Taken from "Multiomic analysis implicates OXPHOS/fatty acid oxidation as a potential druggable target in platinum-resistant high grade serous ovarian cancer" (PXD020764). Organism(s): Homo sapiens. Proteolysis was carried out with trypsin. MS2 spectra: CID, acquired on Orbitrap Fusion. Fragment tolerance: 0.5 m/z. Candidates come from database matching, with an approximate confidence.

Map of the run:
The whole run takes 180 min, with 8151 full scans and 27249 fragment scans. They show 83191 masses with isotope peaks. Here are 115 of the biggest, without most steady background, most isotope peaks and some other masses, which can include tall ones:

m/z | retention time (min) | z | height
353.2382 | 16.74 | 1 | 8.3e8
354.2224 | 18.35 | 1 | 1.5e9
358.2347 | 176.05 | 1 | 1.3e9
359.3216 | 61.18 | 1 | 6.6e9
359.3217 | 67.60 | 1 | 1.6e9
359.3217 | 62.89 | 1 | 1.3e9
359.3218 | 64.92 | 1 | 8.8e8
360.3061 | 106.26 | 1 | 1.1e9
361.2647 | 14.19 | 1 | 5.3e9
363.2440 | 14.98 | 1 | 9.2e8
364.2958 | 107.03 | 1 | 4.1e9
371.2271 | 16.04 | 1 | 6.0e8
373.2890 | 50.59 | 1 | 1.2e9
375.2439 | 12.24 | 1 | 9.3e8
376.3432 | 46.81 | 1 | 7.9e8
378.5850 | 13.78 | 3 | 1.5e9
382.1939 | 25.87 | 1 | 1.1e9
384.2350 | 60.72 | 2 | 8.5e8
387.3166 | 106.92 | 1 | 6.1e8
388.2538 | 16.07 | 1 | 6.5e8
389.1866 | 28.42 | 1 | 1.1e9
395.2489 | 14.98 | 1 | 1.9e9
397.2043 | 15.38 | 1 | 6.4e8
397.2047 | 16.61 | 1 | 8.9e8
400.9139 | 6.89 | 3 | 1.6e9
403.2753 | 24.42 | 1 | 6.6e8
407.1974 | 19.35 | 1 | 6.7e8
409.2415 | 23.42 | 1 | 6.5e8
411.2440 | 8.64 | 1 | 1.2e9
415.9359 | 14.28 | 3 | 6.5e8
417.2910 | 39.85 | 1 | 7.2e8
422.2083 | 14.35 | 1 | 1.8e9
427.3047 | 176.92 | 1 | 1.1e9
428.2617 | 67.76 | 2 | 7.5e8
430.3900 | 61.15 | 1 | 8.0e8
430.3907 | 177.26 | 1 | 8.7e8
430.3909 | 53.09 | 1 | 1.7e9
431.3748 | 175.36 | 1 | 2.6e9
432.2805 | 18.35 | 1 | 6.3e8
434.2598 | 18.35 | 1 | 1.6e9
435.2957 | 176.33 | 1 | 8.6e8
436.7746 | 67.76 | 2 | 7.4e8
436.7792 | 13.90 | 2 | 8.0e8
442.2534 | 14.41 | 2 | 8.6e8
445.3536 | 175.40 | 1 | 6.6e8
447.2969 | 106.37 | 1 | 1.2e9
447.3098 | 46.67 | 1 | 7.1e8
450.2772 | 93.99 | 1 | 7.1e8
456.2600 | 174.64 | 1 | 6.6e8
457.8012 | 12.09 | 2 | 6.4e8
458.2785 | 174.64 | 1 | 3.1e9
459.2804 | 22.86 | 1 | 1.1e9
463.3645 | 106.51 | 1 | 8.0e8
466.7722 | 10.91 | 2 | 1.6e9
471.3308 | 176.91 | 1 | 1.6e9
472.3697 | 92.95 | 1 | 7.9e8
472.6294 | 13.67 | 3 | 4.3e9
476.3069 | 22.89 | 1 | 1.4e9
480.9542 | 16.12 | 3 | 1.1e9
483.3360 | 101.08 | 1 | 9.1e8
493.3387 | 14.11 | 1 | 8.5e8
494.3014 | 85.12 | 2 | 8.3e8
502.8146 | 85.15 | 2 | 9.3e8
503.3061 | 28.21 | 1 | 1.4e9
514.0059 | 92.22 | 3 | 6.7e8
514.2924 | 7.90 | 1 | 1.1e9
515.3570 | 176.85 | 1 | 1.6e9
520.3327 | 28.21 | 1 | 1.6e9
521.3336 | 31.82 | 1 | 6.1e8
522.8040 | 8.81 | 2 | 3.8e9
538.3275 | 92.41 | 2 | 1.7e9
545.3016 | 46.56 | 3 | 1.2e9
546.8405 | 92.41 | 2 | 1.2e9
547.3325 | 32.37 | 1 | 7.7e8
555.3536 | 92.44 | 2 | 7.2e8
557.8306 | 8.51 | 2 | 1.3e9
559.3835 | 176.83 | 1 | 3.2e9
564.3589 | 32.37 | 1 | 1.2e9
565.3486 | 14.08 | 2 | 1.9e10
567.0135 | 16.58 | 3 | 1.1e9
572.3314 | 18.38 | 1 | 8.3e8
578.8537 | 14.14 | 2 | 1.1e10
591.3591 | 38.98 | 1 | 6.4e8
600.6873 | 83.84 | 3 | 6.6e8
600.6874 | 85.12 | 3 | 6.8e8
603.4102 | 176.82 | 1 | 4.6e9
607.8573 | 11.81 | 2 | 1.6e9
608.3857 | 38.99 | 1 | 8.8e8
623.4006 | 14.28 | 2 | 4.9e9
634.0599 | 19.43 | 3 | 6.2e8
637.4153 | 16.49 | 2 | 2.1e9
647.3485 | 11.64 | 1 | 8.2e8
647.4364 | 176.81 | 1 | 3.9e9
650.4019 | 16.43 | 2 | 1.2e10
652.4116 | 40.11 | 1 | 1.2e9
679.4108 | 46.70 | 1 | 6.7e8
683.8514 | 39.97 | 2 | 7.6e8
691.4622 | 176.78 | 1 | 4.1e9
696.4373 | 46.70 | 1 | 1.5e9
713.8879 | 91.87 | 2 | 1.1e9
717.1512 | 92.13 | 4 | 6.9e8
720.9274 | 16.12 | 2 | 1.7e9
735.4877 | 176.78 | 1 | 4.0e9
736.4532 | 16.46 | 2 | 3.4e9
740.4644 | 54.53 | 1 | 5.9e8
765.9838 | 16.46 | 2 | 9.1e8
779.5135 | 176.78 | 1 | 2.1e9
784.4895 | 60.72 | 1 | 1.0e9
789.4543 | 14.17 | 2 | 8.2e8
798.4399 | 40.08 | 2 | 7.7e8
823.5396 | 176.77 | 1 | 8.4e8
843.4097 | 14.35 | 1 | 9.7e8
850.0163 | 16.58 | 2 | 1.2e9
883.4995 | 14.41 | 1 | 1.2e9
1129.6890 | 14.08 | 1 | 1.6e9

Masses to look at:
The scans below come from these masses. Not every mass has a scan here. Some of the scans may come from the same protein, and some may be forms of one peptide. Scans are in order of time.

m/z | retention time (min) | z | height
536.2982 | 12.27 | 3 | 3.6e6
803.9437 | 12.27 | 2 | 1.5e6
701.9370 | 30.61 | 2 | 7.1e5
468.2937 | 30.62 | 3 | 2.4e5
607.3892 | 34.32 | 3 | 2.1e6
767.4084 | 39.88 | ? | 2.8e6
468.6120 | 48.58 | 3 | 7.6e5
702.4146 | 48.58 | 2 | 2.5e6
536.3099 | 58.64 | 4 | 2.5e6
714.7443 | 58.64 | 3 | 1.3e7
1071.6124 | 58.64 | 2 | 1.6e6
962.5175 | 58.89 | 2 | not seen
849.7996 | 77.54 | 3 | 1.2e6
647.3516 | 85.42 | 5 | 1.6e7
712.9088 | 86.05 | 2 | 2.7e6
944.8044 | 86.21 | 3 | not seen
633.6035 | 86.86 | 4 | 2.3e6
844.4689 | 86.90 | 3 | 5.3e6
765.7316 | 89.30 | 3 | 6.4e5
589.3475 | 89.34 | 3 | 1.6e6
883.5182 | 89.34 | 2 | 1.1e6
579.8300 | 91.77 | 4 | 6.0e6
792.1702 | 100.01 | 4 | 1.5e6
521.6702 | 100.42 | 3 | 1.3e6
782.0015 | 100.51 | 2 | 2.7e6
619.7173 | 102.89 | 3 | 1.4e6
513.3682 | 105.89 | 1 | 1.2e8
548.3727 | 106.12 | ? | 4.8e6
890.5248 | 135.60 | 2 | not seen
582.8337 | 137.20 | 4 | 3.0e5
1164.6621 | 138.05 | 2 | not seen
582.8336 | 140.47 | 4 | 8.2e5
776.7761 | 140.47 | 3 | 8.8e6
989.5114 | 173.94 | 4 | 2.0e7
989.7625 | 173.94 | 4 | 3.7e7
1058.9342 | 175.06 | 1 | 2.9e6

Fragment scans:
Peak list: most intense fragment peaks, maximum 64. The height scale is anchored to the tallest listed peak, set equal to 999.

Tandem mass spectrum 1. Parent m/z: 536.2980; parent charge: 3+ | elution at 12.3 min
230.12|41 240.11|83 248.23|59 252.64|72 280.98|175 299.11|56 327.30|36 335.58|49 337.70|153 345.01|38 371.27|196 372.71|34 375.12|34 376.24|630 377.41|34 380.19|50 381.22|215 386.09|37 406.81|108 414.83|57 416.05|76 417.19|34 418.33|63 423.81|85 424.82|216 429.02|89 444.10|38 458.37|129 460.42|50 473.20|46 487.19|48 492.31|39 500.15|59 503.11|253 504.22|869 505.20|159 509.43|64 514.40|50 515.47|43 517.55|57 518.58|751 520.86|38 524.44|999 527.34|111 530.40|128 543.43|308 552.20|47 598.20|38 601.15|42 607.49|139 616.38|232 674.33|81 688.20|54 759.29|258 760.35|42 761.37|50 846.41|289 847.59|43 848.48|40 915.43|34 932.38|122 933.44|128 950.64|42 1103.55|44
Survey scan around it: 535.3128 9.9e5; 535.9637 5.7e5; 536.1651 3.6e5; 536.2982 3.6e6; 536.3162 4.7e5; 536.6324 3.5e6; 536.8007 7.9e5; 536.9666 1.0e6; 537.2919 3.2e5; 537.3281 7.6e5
First choice: [+229.1629]-ENQSASSK[+42.0106]QK[+229.1629]
Match confidence: secure, 99%
Could also be: none in contention
Peak annotations:
y2 504.22
y1 376.24
b8-H2O 2+ 543.43
b6 846.41
b5 759.29
b9 2+ 616.38
y5 2+ 424.82
y4 2+ 381.22
b5-H2O 2+ 371.27
y2 M+1 505.20
y3 2+ 337.70
b9-H2O 2+ 607.49
b7-H2O 2+ 458.37
b7 933.44
p-H2O 3+ 530.40
b6 2+ 423.81
y3 674.33
y2 2+ 252.64
y6 2+ 460.42
y4 761.37
b5 2+ 380.19
b8 2+ 552.20
b2 473.20
b8 1103.55
b6 M+1 847.59
b5 M+1 760.35
b7-H2O 915.43
y1 M+1 377.41

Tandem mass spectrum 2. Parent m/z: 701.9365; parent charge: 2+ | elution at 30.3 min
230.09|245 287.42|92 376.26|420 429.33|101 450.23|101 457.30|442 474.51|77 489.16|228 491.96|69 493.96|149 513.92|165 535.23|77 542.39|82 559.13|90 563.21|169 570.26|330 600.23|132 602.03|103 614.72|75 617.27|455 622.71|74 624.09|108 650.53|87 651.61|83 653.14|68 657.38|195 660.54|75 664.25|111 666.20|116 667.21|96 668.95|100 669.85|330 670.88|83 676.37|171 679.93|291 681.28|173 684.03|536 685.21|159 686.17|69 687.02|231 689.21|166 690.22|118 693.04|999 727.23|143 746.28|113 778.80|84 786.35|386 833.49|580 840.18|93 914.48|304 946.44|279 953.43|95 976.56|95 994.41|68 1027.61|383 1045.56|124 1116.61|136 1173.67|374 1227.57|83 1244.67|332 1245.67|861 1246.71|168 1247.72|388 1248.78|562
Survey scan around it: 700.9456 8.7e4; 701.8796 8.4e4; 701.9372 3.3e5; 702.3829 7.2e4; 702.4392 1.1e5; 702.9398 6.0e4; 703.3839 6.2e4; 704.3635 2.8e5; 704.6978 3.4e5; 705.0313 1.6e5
First choice: [+229.1629]-GK[+42.0106]LSEQLK[+229.1629]
Match confidence: secure, 99%
Could also be: none in contention
Peak annotations:
p-H2O 2+ 693.04
y5 833.49
y3 617.27
b2 457.30
y1 376.26
b5 786.35
b7 1027.61
b3 570.26
b6 914.48
y6 946.44
b4 657.38
y7 1116.61
a2 429.33
a3 542.39

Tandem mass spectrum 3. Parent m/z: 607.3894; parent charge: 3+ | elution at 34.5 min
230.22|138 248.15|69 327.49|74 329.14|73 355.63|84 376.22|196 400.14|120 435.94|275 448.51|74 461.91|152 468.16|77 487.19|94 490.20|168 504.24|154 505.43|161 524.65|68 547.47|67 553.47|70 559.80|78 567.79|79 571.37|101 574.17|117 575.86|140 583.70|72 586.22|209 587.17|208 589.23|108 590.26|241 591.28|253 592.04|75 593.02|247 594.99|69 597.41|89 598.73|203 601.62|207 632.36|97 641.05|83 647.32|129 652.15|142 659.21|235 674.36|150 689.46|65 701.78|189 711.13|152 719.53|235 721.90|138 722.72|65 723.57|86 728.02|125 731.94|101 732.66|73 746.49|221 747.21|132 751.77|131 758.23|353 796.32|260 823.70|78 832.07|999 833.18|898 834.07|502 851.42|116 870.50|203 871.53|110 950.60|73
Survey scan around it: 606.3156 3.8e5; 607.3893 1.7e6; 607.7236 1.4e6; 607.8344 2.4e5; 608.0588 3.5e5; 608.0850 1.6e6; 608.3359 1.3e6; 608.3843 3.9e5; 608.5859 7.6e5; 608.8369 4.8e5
First choice: [+229.1629]-VAPRPSIPVK[+42.0106]QK[+229.1629]
Match confidence: secure, 99%
Could also be: none in contention
Peak annotations:
y5 2+ or y9-H2O 3+ 435.94
b10 2+ 659.21
y11 2+ 746.49
p-H2O 3+ 601.62
y5 870.50
y1 376.22
y2 504.24
y10 2+ 711.13
y3 674.36
b2 400.14
b9 2+ 574.17
y5 M+1 871.53
b1 329.14
b7 950.60

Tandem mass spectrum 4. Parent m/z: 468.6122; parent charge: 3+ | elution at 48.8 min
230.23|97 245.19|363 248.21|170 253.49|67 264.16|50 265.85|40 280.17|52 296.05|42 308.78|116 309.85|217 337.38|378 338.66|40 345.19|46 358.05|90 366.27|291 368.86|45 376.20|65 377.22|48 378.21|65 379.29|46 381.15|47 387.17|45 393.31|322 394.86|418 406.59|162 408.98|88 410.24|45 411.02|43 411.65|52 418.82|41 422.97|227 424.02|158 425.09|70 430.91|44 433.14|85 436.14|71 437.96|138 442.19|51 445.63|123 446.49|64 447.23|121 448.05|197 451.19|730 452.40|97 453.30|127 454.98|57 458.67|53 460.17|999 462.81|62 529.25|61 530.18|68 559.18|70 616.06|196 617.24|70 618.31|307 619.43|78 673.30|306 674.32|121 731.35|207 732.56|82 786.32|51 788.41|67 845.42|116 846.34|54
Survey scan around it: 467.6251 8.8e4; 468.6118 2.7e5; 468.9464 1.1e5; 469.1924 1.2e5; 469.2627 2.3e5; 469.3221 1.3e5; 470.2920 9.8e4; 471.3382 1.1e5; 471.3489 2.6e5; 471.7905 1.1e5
First choice: [+229.1629]-QIFLGGVDK[+42.0106]R
Match confidence: secure, 99%
Could also be: none in contention
Peak annotations:
y3 460.17
b5 2+ 394.86
y6 2+ 337.38
b3 618.31
y6 673.30
b4 2+ 366.27
b4 731.35
b2-H2O 453.30
y6 M+1 674.32
y5 2+ 308.78
b6 845.42
b1 358.05
b3 M+1 619.43
y4 559.18
b5 788.41
b6 M+1 846.34
y3-H2O 442.19
y7 786.32
y2 345.19

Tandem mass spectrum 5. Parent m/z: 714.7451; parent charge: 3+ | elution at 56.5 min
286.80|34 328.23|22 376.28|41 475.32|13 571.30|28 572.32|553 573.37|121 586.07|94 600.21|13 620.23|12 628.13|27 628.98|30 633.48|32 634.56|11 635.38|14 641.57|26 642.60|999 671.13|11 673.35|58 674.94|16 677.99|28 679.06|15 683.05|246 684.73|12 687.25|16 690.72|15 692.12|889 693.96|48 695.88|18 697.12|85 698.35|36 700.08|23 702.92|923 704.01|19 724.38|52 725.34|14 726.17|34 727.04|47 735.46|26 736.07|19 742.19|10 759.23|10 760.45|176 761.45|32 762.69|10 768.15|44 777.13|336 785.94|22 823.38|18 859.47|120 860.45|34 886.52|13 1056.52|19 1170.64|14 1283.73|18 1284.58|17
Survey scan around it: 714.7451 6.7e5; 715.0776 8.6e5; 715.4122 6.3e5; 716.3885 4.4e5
First choice: [+229.1629]-DGLQNEK[+42.0106]NIVSTPVK[+229.1629]
Match confidence: secure, 99%
Could also be: none in contention
Peak annotations:
b9 2+ 642.60
b10 2+ 692.12
y3 572.32
b12-H2O 2+ 777.13
b10-H2O 2+ 683.05
y5 760.45
y3 M+1 573.37
y6 859.47
b8 2+ 586.07
y4 673.35
y1 376.28
y3 2+ 286.80
y6 M+1 860.45
b9-H2O 2+ 633.48
y5 M+1 761.45
y9 2+ 628.98
b11 2+ 735.46
b12 2+ 785.94
b7 1056.52

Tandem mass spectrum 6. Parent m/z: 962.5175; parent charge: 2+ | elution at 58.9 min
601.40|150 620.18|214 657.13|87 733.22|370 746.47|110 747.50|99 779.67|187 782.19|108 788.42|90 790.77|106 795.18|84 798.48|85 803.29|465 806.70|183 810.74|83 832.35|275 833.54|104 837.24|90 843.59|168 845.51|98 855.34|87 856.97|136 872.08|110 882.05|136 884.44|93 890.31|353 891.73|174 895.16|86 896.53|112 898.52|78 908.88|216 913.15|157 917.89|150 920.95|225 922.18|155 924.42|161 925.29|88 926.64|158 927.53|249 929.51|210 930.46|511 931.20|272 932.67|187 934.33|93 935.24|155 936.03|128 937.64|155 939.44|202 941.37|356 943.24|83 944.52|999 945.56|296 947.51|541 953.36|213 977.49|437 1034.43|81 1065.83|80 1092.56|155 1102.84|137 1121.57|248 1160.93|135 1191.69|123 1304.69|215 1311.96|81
First choice: [+229.1629]-NFELVDSSPC[+57.0215]K[+42.0106]K[+229.1629]
Match confidence: secure, 99%
Could also be: none in contention
Peak annotations:
b6 947.51
b6-NH3 930.46
y4 803.29
y6 977.49
b4 733.22
y5 890.31
b5 832.35
b8 1121.57
y9 1304.69
b3 620.18
p-H2O 2+ 953.36
y7 1092.56
y8 1191.69
b5 M+1 833.54
b7 1034.43

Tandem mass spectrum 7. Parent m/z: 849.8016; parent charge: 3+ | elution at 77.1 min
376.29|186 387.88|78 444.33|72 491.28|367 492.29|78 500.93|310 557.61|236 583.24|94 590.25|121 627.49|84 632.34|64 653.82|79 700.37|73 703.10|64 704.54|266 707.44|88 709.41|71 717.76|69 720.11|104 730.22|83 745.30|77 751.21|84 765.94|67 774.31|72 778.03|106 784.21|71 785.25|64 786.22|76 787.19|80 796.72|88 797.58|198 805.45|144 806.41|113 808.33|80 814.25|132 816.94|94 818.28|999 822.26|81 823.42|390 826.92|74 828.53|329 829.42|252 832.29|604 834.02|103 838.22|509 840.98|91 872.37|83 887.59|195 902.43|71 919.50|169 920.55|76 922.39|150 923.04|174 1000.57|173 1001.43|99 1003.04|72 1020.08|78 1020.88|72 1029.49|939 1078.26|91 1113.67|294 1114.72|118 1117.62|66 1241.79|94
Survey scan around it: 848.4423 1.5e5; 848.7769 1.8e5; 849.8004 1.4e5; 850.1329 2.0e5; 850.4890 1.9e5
First choice: [+229.1629]-AGVK[+42.0106]M[+15.9949]ILIQDGSQNTNVDK[+229.1629]
Match confidence: secure, 99%
Could also be: none in contention
Peak annotations:
b17 2+ 1029.49
y2 491.28
b7 2+ 500.93
b8 1113.67
y4 704.54
b8 2+ 557.61
y14 2+ or b6 887.59
y1 376.29
b7 1000.57
y6 919.50
b15 2+ 922.39
y5 805.45
y3 590.25
b8 M+1 1114.72
b7 M+1 1001.43
b9 1241.79
b11 2+ 707.44
b4 627.49
b12 2+ 751.21
b14 2+ 872.37
y10 2+ 653.82
y2 M+1 492.29
b17-H2O 2+ 1020.08
b5 2+ 387.88
y6 M+1 920.55
b6 2+ 444.33
y6-NH3 902.43
y11 2+ 717.76
y8-NH3 1117.62

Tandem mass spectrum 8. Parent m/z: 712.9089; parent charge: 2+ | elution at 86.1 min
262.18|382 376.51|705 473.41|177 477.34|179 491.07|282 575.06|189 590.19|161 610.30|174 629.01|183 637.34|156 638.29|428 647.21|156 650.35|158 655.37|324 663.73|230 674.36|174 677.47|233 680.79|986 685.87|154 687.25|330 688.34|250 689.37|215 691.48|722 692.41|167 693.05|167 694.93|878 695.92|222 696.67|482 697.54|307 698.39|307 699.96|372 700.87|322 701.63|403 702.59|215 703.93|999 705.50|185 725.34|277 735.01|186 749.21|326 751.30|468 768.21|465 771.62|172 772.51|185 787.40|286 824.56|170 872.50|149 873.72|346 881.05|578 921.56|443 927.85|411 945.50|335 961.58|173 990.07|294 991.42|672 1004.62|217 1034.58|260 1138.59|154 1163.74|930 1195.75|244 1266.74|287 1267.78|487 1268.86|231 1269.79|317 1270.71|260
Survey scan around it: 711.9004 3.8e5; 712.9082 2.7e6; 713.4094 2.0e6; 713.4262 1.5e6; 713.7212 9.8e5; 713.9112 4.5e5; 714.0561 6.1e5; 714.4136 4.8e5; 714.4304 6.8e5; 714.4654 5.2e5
First choice: [+229.1629]-GFGFIK[+42.0106]LESR
Match confidence: secure, 99%
Could also be: none in contention
Peak annotations:
p-H2O 2+ 703.93
b8 1163.74
y8 991.42
b5 751.30
b6 921.56
b4 638.29
y2 262.18
y6 787.40
b3 491.07
b7 1034.58
b3-H2O 473.41
y5 674.36
a4 610.30
y9 1138.59

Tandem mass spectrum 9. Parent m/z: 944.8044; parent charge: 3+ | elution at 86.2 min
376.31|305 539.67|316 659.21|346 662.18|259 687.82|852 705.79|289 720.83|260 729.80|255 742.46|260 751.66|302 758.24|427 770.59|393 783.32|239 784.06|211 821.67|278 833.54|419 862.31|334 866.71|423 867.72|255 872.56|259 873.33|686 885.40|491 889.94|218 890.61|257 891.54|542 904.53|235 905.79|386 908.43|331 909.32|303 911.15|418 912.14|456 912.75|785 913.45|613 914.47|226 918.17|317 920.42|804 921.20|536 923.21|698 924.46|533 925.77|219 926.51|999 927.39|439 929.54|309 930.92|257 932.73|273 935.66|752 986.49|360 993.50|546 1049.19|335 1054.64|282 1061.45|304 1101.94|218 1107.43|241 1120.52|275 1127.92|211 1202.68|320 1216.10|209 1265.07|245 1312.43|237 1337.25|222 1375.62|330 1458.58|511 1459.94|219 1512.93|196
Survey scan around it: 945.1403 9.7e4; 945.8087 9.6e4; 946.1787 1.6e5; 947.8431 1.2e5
First choice: [+229.1629]-VGNPFELDTQQGPQVDK[+42.0106]EQFER
Match confidence: probable, 90%
Could also be: none in contention
Peak annotations:
y11 2+ 687.82
b15 2+ 920.42
b6 873.33
y7 993.50
b11 1458.58
b12 2+ 758.24
y14 2+ 866.71
b7 986.49
b9 1202.68
y12 2+ 751.66
b11-H2O 2+ 720.83
b11 2+ 729.80
b20 2+ 1265.07
b18 2+ 1127.92

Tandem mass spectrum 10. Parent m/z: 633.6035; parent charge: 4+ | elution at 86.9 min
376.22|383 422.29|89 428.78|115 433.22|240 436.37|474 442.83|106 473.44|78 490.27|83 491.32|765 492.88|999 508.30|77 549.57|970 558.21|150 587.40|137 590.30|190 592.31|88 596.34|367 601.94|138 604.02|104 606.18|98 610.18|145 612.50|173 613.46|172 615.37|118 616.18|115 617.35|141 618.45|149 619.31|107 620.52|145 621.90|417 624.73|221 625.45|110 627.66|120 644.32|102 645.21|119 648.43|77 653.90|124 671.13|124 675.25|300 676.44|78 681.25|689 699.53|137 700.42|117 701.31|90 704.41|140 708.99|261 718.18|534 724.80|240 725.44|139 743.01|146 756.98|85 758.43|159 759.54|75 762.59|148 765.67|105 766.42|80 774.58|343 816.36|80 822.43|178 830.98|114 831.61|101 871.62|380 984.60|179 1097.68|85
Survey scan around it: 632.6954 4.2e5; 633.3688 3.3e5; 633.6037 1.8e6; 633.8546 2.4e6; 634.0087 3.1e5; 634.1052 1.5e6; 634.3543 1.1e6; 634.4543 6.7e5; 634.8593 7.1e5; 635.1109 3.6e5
Compared with scan 7, this peptide measures about 16.00 Da lighter. Shared peaks include scan 7's y1, y2, y3, y4, y10 2+ and y11 2+. Shifted by that mass, divided by the ion's charge: that scan's b6 2+ to 436.37, b7 to 984.60, b7 2+ to 492.88, b8 to 1097.68, b8 2+ to 549.57.
First choice: [+229.1629]-AGVK[+42.0106]MILIQDGSQNTNVDK[+229.1629]
Match confidence: secure, 99%
Could also be: none in contention
Peak annotations:
b7 2+ 492.88
b8 2+ 549.57
y2 491.32
y11 2+ 718.18
b6 2+ 436.37
y1 376.22
b6 871.62
y9 2+ 596.34
y12 2+ 774.58
y3 590.30
b7 984.60
b5 758.43
b12 2+ 743.01
y4 704.41
b11 2+ 699.53
y10 2+ 653.90
b10 2+ 671.13
y13 2+ 830.98
b8 1097.68
b5 M+1 759.54

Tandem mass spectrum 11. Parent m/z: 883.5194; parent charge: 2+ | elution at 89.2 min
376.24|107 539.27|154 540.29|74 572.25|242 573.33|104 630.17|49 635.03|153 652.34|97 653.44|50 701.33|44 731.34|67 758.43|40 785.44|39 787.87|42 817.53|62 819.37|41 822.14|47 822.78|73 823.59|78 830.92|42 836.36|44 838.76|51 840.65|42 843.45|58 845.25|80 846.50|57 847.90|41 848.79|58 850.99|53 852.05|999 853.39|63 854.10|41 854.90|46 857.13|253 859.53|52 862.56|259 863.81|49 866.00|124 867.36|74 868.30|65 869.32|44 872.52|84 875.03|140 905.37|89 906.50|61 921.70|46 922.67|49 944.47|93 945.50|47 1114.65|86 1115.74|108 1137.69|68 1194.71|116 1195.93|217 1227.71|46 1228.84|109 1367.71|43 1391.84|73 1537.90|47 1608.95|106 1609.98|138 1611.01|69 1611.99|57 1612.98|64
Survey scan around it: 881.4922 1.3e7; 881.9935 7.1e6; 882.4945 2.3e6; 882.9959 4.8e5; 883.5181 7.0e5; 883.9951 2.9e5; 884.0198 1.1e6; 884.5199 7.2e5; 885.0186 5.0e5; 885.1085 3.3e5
First choice: [+229.1629]-GLGDC[+57.0215]LVK[+42.0106]IYK[+229.1629]
Match confidence: secure, 99%
Could also be: none in contention
Peak annotations:
b4 572.25
y2 539.27
y7 1194.71
y1 376.24
b4 M+1 573.33
y3 652.34
b7 944.47
b8 1114.65
b6 845.25
y2 M+1 540.29
y3 M+1 653.44
b7 M+1 945.50
b9 1227.71

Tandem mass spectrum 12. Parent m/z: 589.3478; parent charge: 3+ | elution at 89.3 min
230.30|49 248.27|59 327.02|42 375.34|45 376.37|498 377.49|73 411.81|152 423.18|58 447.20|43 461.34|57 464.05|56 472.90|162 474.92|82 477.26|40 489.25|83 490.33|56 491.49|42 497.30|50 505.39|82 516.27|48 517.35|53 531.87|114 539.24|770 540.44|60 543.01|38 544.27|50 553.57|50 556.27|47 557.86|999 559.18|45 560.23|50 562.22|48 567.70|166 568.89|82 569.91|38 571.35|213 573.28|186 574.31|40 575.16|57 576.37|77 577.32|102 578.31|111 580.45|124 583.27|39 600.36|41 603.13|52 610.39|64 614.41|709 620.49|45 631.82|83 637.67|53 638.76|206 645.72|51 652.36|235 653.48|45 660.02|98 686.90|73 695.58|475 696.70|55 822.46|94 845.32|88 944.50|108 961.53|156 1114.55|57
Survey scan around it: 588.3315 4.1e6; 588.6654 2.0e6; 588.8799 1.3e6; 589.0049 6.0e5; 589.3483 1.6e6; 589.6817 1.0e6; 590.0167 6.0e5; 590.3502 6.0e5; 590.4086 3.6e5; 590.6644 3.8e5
Same neutral mass as scan 11, at another charge and at about the same time. Recurring here: scan 11's b6, b7, b8, y1, y2 and y3.
First choice: [+229.1629]-GLGDC[+57.0215]LVK[+42.0106]IYK[+229.1629]
Match confidence: secure, 99%
Could also be: none in contention
Peak annotations:
b8 2+ 557.86
y2 539.24
b9 2+ 614.41
y1 376.37
b10 2+ 695.58
y3 652.36
b7 2+ 472.90
y4 2+ 411.81
b7 944.50
y4 822.46
b6 845.32
y1 M+1 377.49
b6 2+ 423.18
y5 2+ 461.34
b8 1114.55
a4 544.27
y3 M+1 653.48

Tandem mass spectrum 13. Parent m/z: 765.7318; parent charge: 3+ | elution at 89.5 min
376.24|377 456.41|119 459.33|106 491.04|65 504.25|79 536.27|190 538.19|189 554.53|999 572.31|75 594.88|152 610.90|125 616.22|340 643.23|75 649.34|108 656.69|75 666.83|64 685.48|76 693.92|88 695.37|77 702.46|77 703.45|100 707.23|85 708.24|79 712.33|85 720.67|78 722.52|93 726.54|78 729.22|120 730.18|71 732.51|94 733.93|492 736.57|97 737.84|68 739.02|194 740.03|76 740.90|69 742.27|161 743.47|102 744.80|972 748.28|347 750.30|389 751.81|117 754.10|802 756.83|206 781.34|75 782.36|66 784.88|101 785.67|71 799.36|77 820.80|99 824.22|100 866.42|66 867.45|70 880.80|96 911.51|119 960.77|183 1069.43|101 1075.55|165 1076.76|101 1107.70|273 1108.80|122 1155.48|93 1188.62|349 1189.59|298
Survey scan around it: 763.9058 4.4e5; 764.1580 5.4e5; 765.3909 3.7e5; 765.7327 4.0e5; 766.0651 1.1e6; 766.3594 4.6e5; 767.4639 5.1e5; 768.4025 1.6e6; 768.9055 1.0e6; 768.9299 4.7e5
First choice: [+229.1629]-YK[+42.0106]YGYEIPVDM[+15.9949]LC[+57.0215]K[+229.1629]
Match confidence: secure, 99%
Could also be: none in contention
Peak annotations:
y7 2+ 554.53
b10 2+ 750.30
y1 376.24
b7 1188.62
b7 M+1 1189.59
y7 1107.70
y10 2+ 756.83
y2 536.27
b6 2+ 538.19
b13 2+ 960.77
b6 1075.55
b7 2+ 594.88
y8 2+ 610.90
y7 M+1 1108.80
y5 2+ 456.41
y5 911.51
y3 649.34
b11 2+ 824.22
b12 2+ 880.80
b3 726.54

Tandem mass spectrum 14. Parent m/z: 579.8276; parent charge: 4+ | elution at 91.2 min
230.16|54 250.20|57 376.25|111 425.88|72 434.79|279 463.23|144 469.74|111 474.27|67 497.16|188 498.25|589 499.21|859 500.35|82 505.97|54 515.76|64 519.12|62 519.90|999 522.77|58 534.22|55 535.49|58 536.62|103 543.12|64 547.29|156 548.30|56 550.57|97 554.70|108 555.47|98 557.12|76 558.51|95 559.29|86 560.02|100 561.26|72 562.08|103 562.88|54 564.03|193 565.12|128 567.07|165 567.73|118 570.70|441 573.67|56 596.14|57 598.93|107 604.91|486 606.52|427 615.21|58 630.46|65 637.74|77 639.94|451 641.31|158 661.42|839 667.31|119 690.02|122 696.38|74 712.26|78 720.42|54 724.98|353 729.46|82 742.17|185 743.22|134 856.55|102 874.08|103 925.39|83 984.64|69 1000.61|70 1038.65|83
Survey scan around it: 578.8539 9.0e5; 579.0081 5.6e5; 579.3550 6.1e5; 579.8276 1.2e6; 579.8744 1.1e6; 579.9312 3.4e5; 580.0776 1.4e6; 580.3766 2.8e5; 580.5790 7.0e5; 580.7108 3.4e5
First choice: [+229.1629]-LPGEGNAGLLGLGPEAAAPGK[+42.0106]R
Match confidence: secure, 99%
Could also be: none in contention
Peak annotations:
b9 2+ 519.90
y4 499.21
b12 2+ 661.42
y10 2+ 498.25
b11 2+ 604.91
y13 2+ 639.94
y15 2+ 724.98
b3 497.16
y6 641.31
b13 2+ 690.02
y9 2+ 469.74
y11 2+ 554.70
b17 2+ 874.08
b8 925.39
b9 1038.65
b14-H2O 2+ 729.46
y4 M+1 500.35
y7 712.26
y14 2+ 696.38
y4 2+ 250.20

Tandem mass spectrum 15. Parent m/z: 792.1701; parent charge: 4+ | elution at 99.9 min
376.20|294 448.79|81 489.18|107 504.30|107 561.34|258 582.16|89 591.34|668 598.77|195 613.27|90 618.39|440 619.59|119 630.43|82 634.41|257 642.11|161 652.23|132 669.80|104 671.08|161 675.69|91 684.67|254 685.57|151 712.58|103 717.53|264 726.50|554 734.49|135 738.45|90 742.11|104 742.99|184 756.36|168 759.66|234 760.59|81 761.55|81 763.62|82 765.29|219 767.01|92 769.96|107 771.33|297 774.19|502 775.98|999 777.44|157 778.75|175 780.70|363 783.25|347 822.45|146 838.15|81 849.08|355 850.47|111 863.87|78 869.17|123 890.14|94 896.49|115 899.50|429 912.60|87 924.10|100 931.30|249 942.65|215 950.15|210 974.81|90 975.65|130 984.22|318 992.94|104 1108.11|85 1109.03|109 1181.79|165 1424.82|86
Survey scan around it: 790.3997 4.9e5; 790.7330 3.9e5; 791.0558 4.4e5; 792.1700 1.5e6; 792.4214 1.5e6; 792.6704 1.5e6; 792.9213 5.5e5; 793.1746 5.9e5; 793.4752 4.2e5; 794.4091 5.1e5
First choice: [+229.1629]-QIAAK[+42.0106]IGGDAATTVNNSTPDFGFGGQK[+229.1629]
Match confidence: secure, 99%
Could also be: none in contention
Peak annotations:
b14-H2O 2+ 775.98
y9 2+ 591.34
b13-H2O 2+ 726.50
y4 618.39
y14 2+ 849.08
b5 783.25
b18-H2O 2+ 984.22
y1 376.20
y3 561.34
b11 2+ 634.41
y5 765.29
b17 2+ 942.65
y16 2+ 950.15
b10 2+ 598.77
y9 1181.79
y6 822.45
y4 M+1 619.59
b6 896.49
y2 504.30
b18 2+ 992.94
b4 613.27
b6 2+ 448.79

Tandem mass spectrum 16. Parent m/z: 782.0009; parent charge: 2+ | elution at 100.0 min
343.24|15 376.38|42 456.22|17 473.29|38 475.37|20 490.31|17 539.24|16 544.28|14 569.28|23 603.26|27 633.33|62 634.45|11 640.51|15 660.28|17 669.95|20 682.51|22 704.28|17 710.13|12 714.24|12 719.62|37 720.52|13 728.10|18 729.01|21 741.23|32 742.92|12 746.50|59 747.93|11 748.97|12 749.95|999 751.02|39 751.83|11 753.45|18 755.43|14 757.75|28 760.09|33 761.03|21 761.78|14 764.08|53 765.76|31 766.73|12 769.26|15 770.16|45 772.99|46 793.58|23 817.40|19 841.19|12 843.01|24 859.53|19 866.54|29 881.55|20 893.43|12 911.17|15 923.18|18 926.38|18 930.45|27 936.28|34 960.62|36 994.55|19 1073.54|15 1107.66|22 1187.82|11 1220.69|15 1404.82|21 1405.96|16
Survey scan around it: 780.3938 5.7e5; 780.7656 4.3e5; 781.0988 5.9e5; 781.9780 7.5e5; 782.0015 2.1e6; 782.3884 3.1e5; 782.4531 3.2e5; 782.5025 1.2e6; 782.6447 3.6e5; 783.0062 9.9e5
First choice: [+229.1629]-M[+15.9949]LITILGTVK[+229.1629]
Match confidence: secure, 99%
Could also be: none in contention
Peak annotations:
y4 633.33
y5 746.50
p-H2O 2+ 772.99
y1 376.38
y7 960.62
b6 930.45
b3 603.26
y4 M+1 634.45

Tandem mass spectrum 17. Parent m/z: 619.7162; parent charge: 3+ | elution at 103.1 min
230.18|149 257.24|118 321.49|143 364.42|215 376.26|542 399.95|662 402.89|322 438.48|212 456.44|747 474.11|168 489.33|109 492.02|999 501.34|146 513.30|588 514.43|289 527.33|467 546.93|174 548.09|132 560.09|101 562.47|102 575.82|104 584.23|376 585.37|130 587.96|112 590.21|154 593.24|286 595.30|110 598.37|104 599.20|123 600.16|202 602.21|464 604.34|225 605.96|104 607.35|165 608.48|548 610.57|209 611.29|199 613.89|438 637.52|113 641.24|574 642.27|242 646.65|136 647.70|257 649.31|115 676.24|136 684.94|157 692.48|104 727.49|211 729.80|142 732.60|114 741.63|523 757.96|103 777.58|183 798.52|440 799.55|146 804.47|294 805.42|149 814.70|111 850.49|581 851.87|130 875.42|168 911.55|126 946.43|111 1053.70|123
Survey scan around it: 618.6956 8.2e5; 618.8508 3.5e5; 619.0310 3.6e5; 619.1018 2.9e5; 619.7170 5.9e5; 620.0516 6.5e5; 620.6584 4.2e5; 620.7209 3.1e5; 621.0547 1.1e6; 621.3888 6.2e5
First choice: [+229.1629]-TAVLLALAAYGAHK[+229.1629]
Match confidence: secure, 99%
Could also be: none in contention
Peak annotations:
b8 2+ 492.02
b7 2+ 456.44
b6 2+ 399.95
y2 513.30
y4 641.24
y1 376.26
b13 2+ 741.63
b9 2+ 527.33
b6 798.52
p-H2O 3+ 613.89
y3 584.23
y5 2+ 402.89
y5 804.47
y4 M+1 642.27
y6 2+ 438.48
b5 727.49
y6 875.42
y5 M+1 805.42
b3 501.34
b6 M+1 799.55
y3 M+1 585.37
b7 911.55
b9 1053.70
y2 2+ 257.24
b13-H2O 2+ 732.60
b11 2+ 637.52
y7 946.43

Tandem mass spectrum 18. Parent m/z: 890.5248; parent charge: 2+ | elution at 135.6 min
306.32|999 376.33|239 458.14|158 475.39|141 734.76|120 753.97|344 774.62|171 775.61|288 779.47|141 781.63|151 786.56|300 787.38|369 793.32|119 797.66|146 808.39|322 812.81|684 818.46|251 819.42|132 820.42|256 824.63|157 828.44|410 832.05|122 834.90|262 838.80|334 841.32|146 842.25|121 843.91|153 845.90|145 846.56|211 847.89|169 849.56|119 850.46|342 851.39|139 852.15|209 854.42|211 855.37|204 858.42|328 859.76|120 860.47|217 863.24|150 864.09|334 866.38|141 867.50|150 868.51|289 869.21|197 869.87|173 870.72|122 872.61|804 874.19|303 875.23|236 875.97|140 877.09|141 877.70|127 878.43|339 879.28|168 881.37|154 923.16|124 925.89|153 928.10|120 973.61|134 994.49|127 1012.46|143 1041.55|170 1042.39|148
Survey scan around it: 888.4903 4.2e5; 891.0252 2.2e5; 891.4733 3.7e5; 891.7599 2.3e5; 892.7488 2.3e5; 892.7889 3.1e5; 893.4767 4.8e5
First choice: [+229.1629]-IDWNK[+42.0106]ILSYK[+229.1629]
Match confidence: probable, 90%
Could also be: none in contention
Peak annotations:
y1 376.33
b6 1041.55
b2 458.14

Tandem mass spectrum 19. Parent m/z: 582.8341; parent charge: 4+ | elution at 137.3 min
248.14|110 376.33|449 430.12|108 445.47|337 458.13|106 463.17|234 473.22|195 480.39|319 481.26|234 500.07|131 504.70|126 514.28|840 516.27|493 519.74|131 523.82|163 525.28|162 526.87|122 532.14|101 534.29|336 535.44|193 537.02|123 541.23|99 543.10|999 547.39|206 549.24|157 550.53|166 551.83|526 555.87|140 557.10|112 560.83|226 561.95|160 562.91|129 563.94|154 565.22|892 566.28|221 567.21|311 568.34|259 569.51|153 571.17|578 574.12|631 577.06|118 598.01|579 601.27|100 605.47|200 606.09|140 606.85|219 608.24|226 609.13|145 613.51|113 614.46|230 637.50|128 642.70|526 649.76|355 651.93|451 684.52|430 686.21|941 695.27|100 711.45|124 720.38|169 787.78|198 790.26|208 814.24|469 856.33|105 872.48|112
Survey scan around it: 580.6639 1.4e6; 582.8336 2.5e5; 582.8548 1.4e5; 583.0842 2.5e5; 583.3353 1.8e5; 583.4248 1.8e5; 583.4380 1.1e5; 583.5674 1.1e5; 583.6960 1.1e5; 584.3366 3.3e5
First choice: [+229.1629]-DFLAGGVAAAISK[+42.0106]TAVAPIER
Match confidence: secure, 99%
Could also be: none in contention
Peak annotations:
y4 514.28
b10 2+ or y17 3+ 551.83
b12 2+ 651.93
y6 684.52
y12 2+ 649.76
b14 2+ 787.78
y14 2+ 720.38
b16 2+ 872.48
y8 856.33

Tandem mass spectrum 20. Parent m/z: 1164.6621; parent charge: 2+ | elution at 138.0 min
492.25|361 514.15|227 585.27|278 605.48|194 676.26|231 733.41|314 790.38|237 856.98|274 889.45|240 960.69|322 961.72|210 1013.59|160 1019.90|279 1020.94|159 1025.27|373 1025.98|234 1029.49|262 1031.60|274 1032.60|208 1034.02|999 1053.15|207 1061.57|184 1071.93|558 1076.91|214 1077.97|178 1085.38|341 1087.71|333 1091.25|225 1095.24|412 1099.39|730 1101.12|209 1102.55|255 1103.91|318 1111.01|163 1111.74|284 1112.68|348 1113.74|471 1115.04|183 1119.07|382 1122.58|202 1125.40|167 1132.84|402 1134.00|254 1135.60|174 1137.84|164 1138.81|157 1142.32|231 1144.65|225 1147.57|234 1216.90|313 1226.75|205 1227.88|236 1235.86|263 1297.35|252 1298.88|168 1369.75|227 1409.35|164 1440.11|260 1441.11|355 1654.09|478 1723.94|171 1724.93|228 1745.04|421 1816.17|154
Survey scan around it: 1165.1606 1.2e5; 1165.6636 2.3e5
First choice: [+229.1629]-DFLAGGVAAAISK[+42.0106]TAVAPIER
Match confidence: secure, 99%
Could also be: none in contention
Peak annotations:
y10 1113.74
b2 492.25
b8 960.69
b5 733.41
y5 585.27
b9 1031.60
b10 1102.55
b7 889.45
b6 790.38
b4 676.26
y18 M+1 1724.93
y4 514.15
b8 M+1 961.72
b9 M+1 1032.60
y11 1226.75
b3 605.48
y18 1723.94
b9-H2O 1013.59

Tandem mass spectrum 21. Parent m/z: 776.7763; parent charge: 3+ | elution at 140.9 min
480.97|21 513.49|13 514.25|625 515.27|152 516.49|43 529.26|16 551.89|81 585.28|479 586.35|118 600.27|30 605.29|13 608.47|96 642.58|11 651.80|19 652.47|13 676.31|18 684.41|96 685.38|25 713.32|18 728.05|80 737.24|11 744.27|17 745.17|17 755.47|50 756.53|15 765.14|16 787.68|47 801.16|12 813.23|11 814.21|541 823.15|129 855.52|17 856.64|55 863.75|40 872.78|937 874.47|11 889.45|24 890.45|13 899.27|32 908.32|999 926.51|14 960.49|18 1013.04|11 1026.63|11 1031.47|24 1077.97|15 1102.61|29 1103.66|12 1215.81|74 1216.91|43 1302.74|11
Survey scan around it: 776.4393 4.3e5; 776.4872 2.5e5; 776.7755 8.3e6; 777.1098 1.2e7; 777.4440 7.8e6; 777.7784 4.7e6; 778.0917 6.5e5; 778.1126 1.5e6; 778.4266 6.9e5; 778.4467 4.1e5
The same neutral mass as scan 19, in a different charge state, but 4 min later. Shared peaks include scan 19's b14 2+, b16 2+, y4, y6 and y8.
First choice: [+229.1629]-DFLAGGVAAAISK[+42.0106]TAVAPIER
Match confidence: secure, 99%
Could also be: none in contention
Peak annotations:
b17 2+ 908.32
b16 2+ 872.78
y4 514.25
b15-H2O 2+ 814.21
y5 585.28
y4 M+1 515.27
b15 2+ 823.15
y5 M+1 586.35
y6 684.41
b11 2+ 608.47
b10 2+ or y17 3+ 551.89
b13-H2O 2+ 728.05
b11 1215.81
y8 856.64
y7 755.47
b14 2+ 787.68
b11 M+1 1216.91
b10 1102.61
y6 M+1 685.38
b9 1031.47
b7 889.45
y7 M+1 756.53
b7 M+1 890.45
b10 M+1 1103.66
b12 1302.74

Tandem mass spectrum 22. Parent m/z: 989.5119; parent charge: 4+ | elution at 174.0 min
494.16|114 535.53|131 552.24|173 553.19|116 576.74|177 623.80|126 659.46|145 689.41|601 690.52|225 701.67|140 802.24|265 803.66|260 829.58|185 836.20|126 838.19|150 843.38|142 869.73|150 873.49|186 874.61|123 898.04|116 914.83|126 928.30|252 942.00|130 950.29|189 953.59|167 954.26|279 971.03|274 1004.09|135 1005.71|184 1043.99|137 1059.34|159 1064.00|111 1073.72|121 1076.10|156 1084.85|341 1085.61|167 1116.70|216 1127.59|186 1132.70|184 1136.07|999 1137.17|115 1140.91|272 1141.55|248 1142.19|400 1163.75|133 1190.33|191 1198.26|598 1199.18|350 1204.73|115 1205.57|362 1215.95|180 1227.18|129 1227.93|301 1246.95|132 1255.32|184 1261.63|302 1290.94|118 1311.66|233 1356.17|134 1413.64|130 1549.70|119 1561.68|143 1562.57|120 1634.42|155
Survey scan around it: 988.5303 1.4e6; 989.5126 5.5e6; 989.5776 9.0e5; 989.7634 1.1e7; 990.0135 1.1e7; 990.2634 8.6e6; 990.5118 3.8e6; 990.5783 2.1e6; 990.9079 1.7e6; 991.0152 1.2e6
First choice: [+229.1629]-IPNFWVTTFVNHPQVSALLGEEDEEALHYLTR
Match confidence: probable, 90%
Could also be: none in contention
Peak annotations:
y5 689.41
b17 2+ 1084.85
b18 2+ 1141.55
y5 M+1 690.52
y7 873.49
b15 2+ 1005.71
y4 552.24
y14 2+ 838.19
y13 1561.68
b12 2+ 843.38
y10 2+ 623.80
y7 M+1 874.61
y13 M+1 1562.57
b21 2+ 1290.94

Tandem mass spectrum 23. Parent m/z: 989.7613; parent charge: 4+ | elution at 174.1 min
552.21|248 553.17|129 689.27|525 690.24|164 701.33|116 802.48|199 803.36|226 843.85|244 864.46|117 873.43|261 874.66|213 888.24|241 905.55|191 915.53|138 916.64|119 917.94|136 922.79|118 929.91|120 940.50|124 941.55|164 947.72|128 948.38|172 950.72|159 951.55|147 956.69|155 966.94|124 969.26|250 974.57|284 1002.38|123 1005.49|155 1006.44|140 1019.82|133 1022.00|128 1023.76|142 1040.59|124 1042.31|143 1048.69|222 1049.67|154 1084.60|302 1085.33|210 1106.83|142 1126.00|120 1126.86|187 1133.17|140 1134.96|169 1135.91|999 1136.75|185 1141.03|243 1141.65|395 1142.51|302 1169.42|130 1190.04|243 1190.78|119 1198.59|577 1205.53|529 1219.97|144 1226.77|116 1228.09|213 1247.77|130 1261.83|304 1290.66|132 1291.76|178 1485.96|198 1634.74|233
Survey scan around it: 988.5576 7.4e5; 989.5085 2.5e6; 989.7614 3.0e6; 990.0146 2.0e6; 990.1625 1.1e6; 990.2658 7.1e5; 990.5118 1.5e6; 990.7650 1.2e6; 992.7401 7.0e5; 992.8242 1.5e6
First choice: [+229.1629]-IPNFWVTTFVNHPQVSALLGEEDEEALHYLTR at M+1
Match confidence: favoured, 65%
Could also be: [+229.1629]-IPNFWVTTFVN[+0.9840]HPQVSALLGEEDEEALHYLTR, outside chance, 10%; [+229.1629]-IPNFWVTTFVNHPQ[+0.9840]VSALLGEEDEEALHYLTR, outside chance, 5%
Peak annotations, taking the likeliest candidate:
y20 2+ 1135.91
y5 689.27
b17 2+ 1084.60
y7 873.43
y4 552.21
b18 2+ 1141.03
y6 802.48
y5 M+1 690.24
b15 2+ 1005.49
y27 3+ 1023.76
b21 2+ 1290.66
y8 1002.38
y16 2+ 929.91
b4 701.33

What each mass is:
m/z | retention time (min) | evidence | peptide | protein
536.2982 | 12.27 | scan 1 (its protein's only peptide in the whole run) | [+229.1629]-ENQSASSK[+42.0106]QK[+229.1629] | MBTD1 (rests on one peptide)
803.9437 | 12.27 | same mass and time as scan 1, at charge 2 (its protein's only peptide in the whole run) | [+229.1629]-ENQSASSK[+42.0106]QK[+229.1629] | MBTD1 (rests on one peptide)
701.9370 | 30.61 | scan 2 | [+229.1629]-GK[+42.0106]LSEQLK[+229.1629] | BRD2
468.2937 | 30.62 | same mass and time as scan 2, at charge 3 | [+229.1629]-GK[+42.0106]LSEQLK[+229.1629] | BRD2
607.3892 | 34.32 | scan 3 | [+229.1629]-VAPRPSIPVK[+42.0106]QK[+229.1629] | KMT2A
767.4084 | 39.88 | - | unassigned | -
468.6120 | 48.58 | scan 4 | [+229.1629]-QIFLGGVDK[+42.0106]R | SLC25A5
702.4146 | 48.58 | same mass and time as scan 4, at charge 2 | [+229.1629]-QIFLGGVDK[+42.0106]R | SLC25A5
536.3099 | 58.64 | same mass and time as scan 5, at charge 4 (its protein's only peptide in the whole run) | [+229.1629]-DGLQNEK[+42.0106]NIVSTPVK[+229.1629] | HMGCL (rests on one peptide)
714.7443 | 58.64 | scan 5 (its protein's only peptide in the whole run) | [+229.1629]-DGLQNEK[+42.0106]NIVSTPVK[+229.1629] | HMGCL (rests on one peptide)
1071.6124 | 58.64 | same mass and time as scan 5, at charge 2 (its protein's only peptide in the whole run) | [+229.1629]-DGLQNEK[+42.0106]NIVSTPVK[+229.1629] | HMGCL (rests on one peptide)
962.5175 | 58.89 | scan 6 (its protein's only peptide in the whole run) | [+229.1629]-NFELVDSSPC[+57.0215]K[+42.0106]K[+229.1629] | MASTL (rests on one peptide)
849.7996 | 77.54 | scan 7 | [+229.1629]-AGVK[+42.0106]M[+15.9949]ILIQDGSQNTNVDK[+229.1629] | KHSRP
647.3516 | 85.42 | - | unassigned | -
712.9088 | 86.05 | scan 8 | [+229.1629]-GFGFIK[+42.0106]LESR | SFPQ
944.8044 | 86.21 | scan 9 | [+229.1629]-VGNPFELDTQQGPQVDK[+42.0106]EQFER | ALDH1B1
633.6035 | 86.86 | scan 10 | [+229.1629]-AGVK[+42.0106]MILIQDGSQNTNVDK[+229.1629] | KHSRP
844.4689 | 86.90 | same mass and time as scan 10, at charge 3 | [+229.1629]-AGVK[+42.0106]MILIQDGSQNTNVDK[+229.1629] | KHSRP
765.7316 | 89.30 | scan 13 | [+229.1629]-YK[+42.0106]YGYEIPVDM[+15.9949]LC[+57.0215]K[+229.1629] | PSMA6
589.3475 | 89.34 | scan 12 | [+229.1629]-GLGDC[+57.0215]LVK[+42.0106]IYK[+229.1629] | SLC25A5
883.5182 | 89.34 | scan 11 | [+229.1629]-GLGDC[+57.0215]LVK[+42.0106]IYK[+229.1629] | SLC25A5
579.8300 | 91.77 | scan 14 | [+229.1629]-LPGEGNAGLLGLGPEAAAPGK[+42.0106]R | BRD2
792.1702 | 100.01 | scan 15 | [+229.1629]-QIAAK[+42.0106]IGGDAATTVNNSTPDFGFGGQK[+229.1629] | KHSRP
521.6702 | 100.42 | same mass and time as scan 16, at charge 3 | [+229.1629]-M[+15.9949]LITILGTVK[+229.1629] | LGALS3
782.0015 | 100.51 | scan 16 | [+229.1629]-M[+15.9949]LITILGTVK[+229.1629] | LGALS3
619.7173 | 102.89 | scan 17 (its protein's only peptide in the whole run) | [+229.1629]-TAVLLALAAYGAHK[+229.1629] | ABCD1 (rests on one peptide)
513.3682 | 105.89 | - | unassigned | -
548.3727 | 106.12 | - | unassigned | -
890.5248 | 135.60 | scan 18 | [+229.1629]-IDWNK[+42.0106]ILSYK[+229.1629] | CAPZA1 (or a close relative)
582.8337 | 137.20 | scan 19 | [+229.1629]-DFLAGGVAAAISK[+42.0106]TAVAPIER | SLC25A5
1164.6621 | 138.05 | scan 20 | [+229.1629]-DFLAGGVAAAISK[+42.0106]TAVAPIER | SLC25A5
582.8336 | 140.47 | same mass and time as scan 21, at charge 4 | [+229.1629]-DFLAGGVAAAISK[+42.0106]TAVAPIER | SLC25A5
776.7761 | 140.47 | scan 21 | [+229.1629]-DFLAGGVAAAISK[+42.0106]TAVAPIER | SLC25A5
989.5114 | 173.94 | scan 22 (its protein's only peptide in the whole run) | [+229.1629]-IPNFWVTTFVNHPQVSALLGEEDEEALHYLTR | SET (rests on one peptide)
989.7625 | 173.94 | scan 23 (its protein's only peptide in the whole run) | [+229.1629]-IPNFWVTTFVNHPQVSALLGEEDEEALHYLTR at M+1 (modification uncertain) | SET (rests on one peptide)
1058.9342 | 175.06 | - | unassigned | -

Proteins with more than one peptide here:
- Scans 2 and 14: 2 peptides of Bromodomain-containing protein 2 (BRD2, P25440). These scans cover residues 11-32 and 344-351 of its 801 residues.
- Scans 4, 11, 12, 19, 20 and 21: 3 peptides of ADP/ATP translocase 2 (SLC25A5, P05141). These scans cover residues 11-31, 97-106 and 156-166 of its 298 residues.
- Scans 7, 10 and 15: 2 peptides of Far upstream element-binding protein 2 (KHSRP, Q92945). These scans cover residues 83-109 and 263-281 of its 711 residues.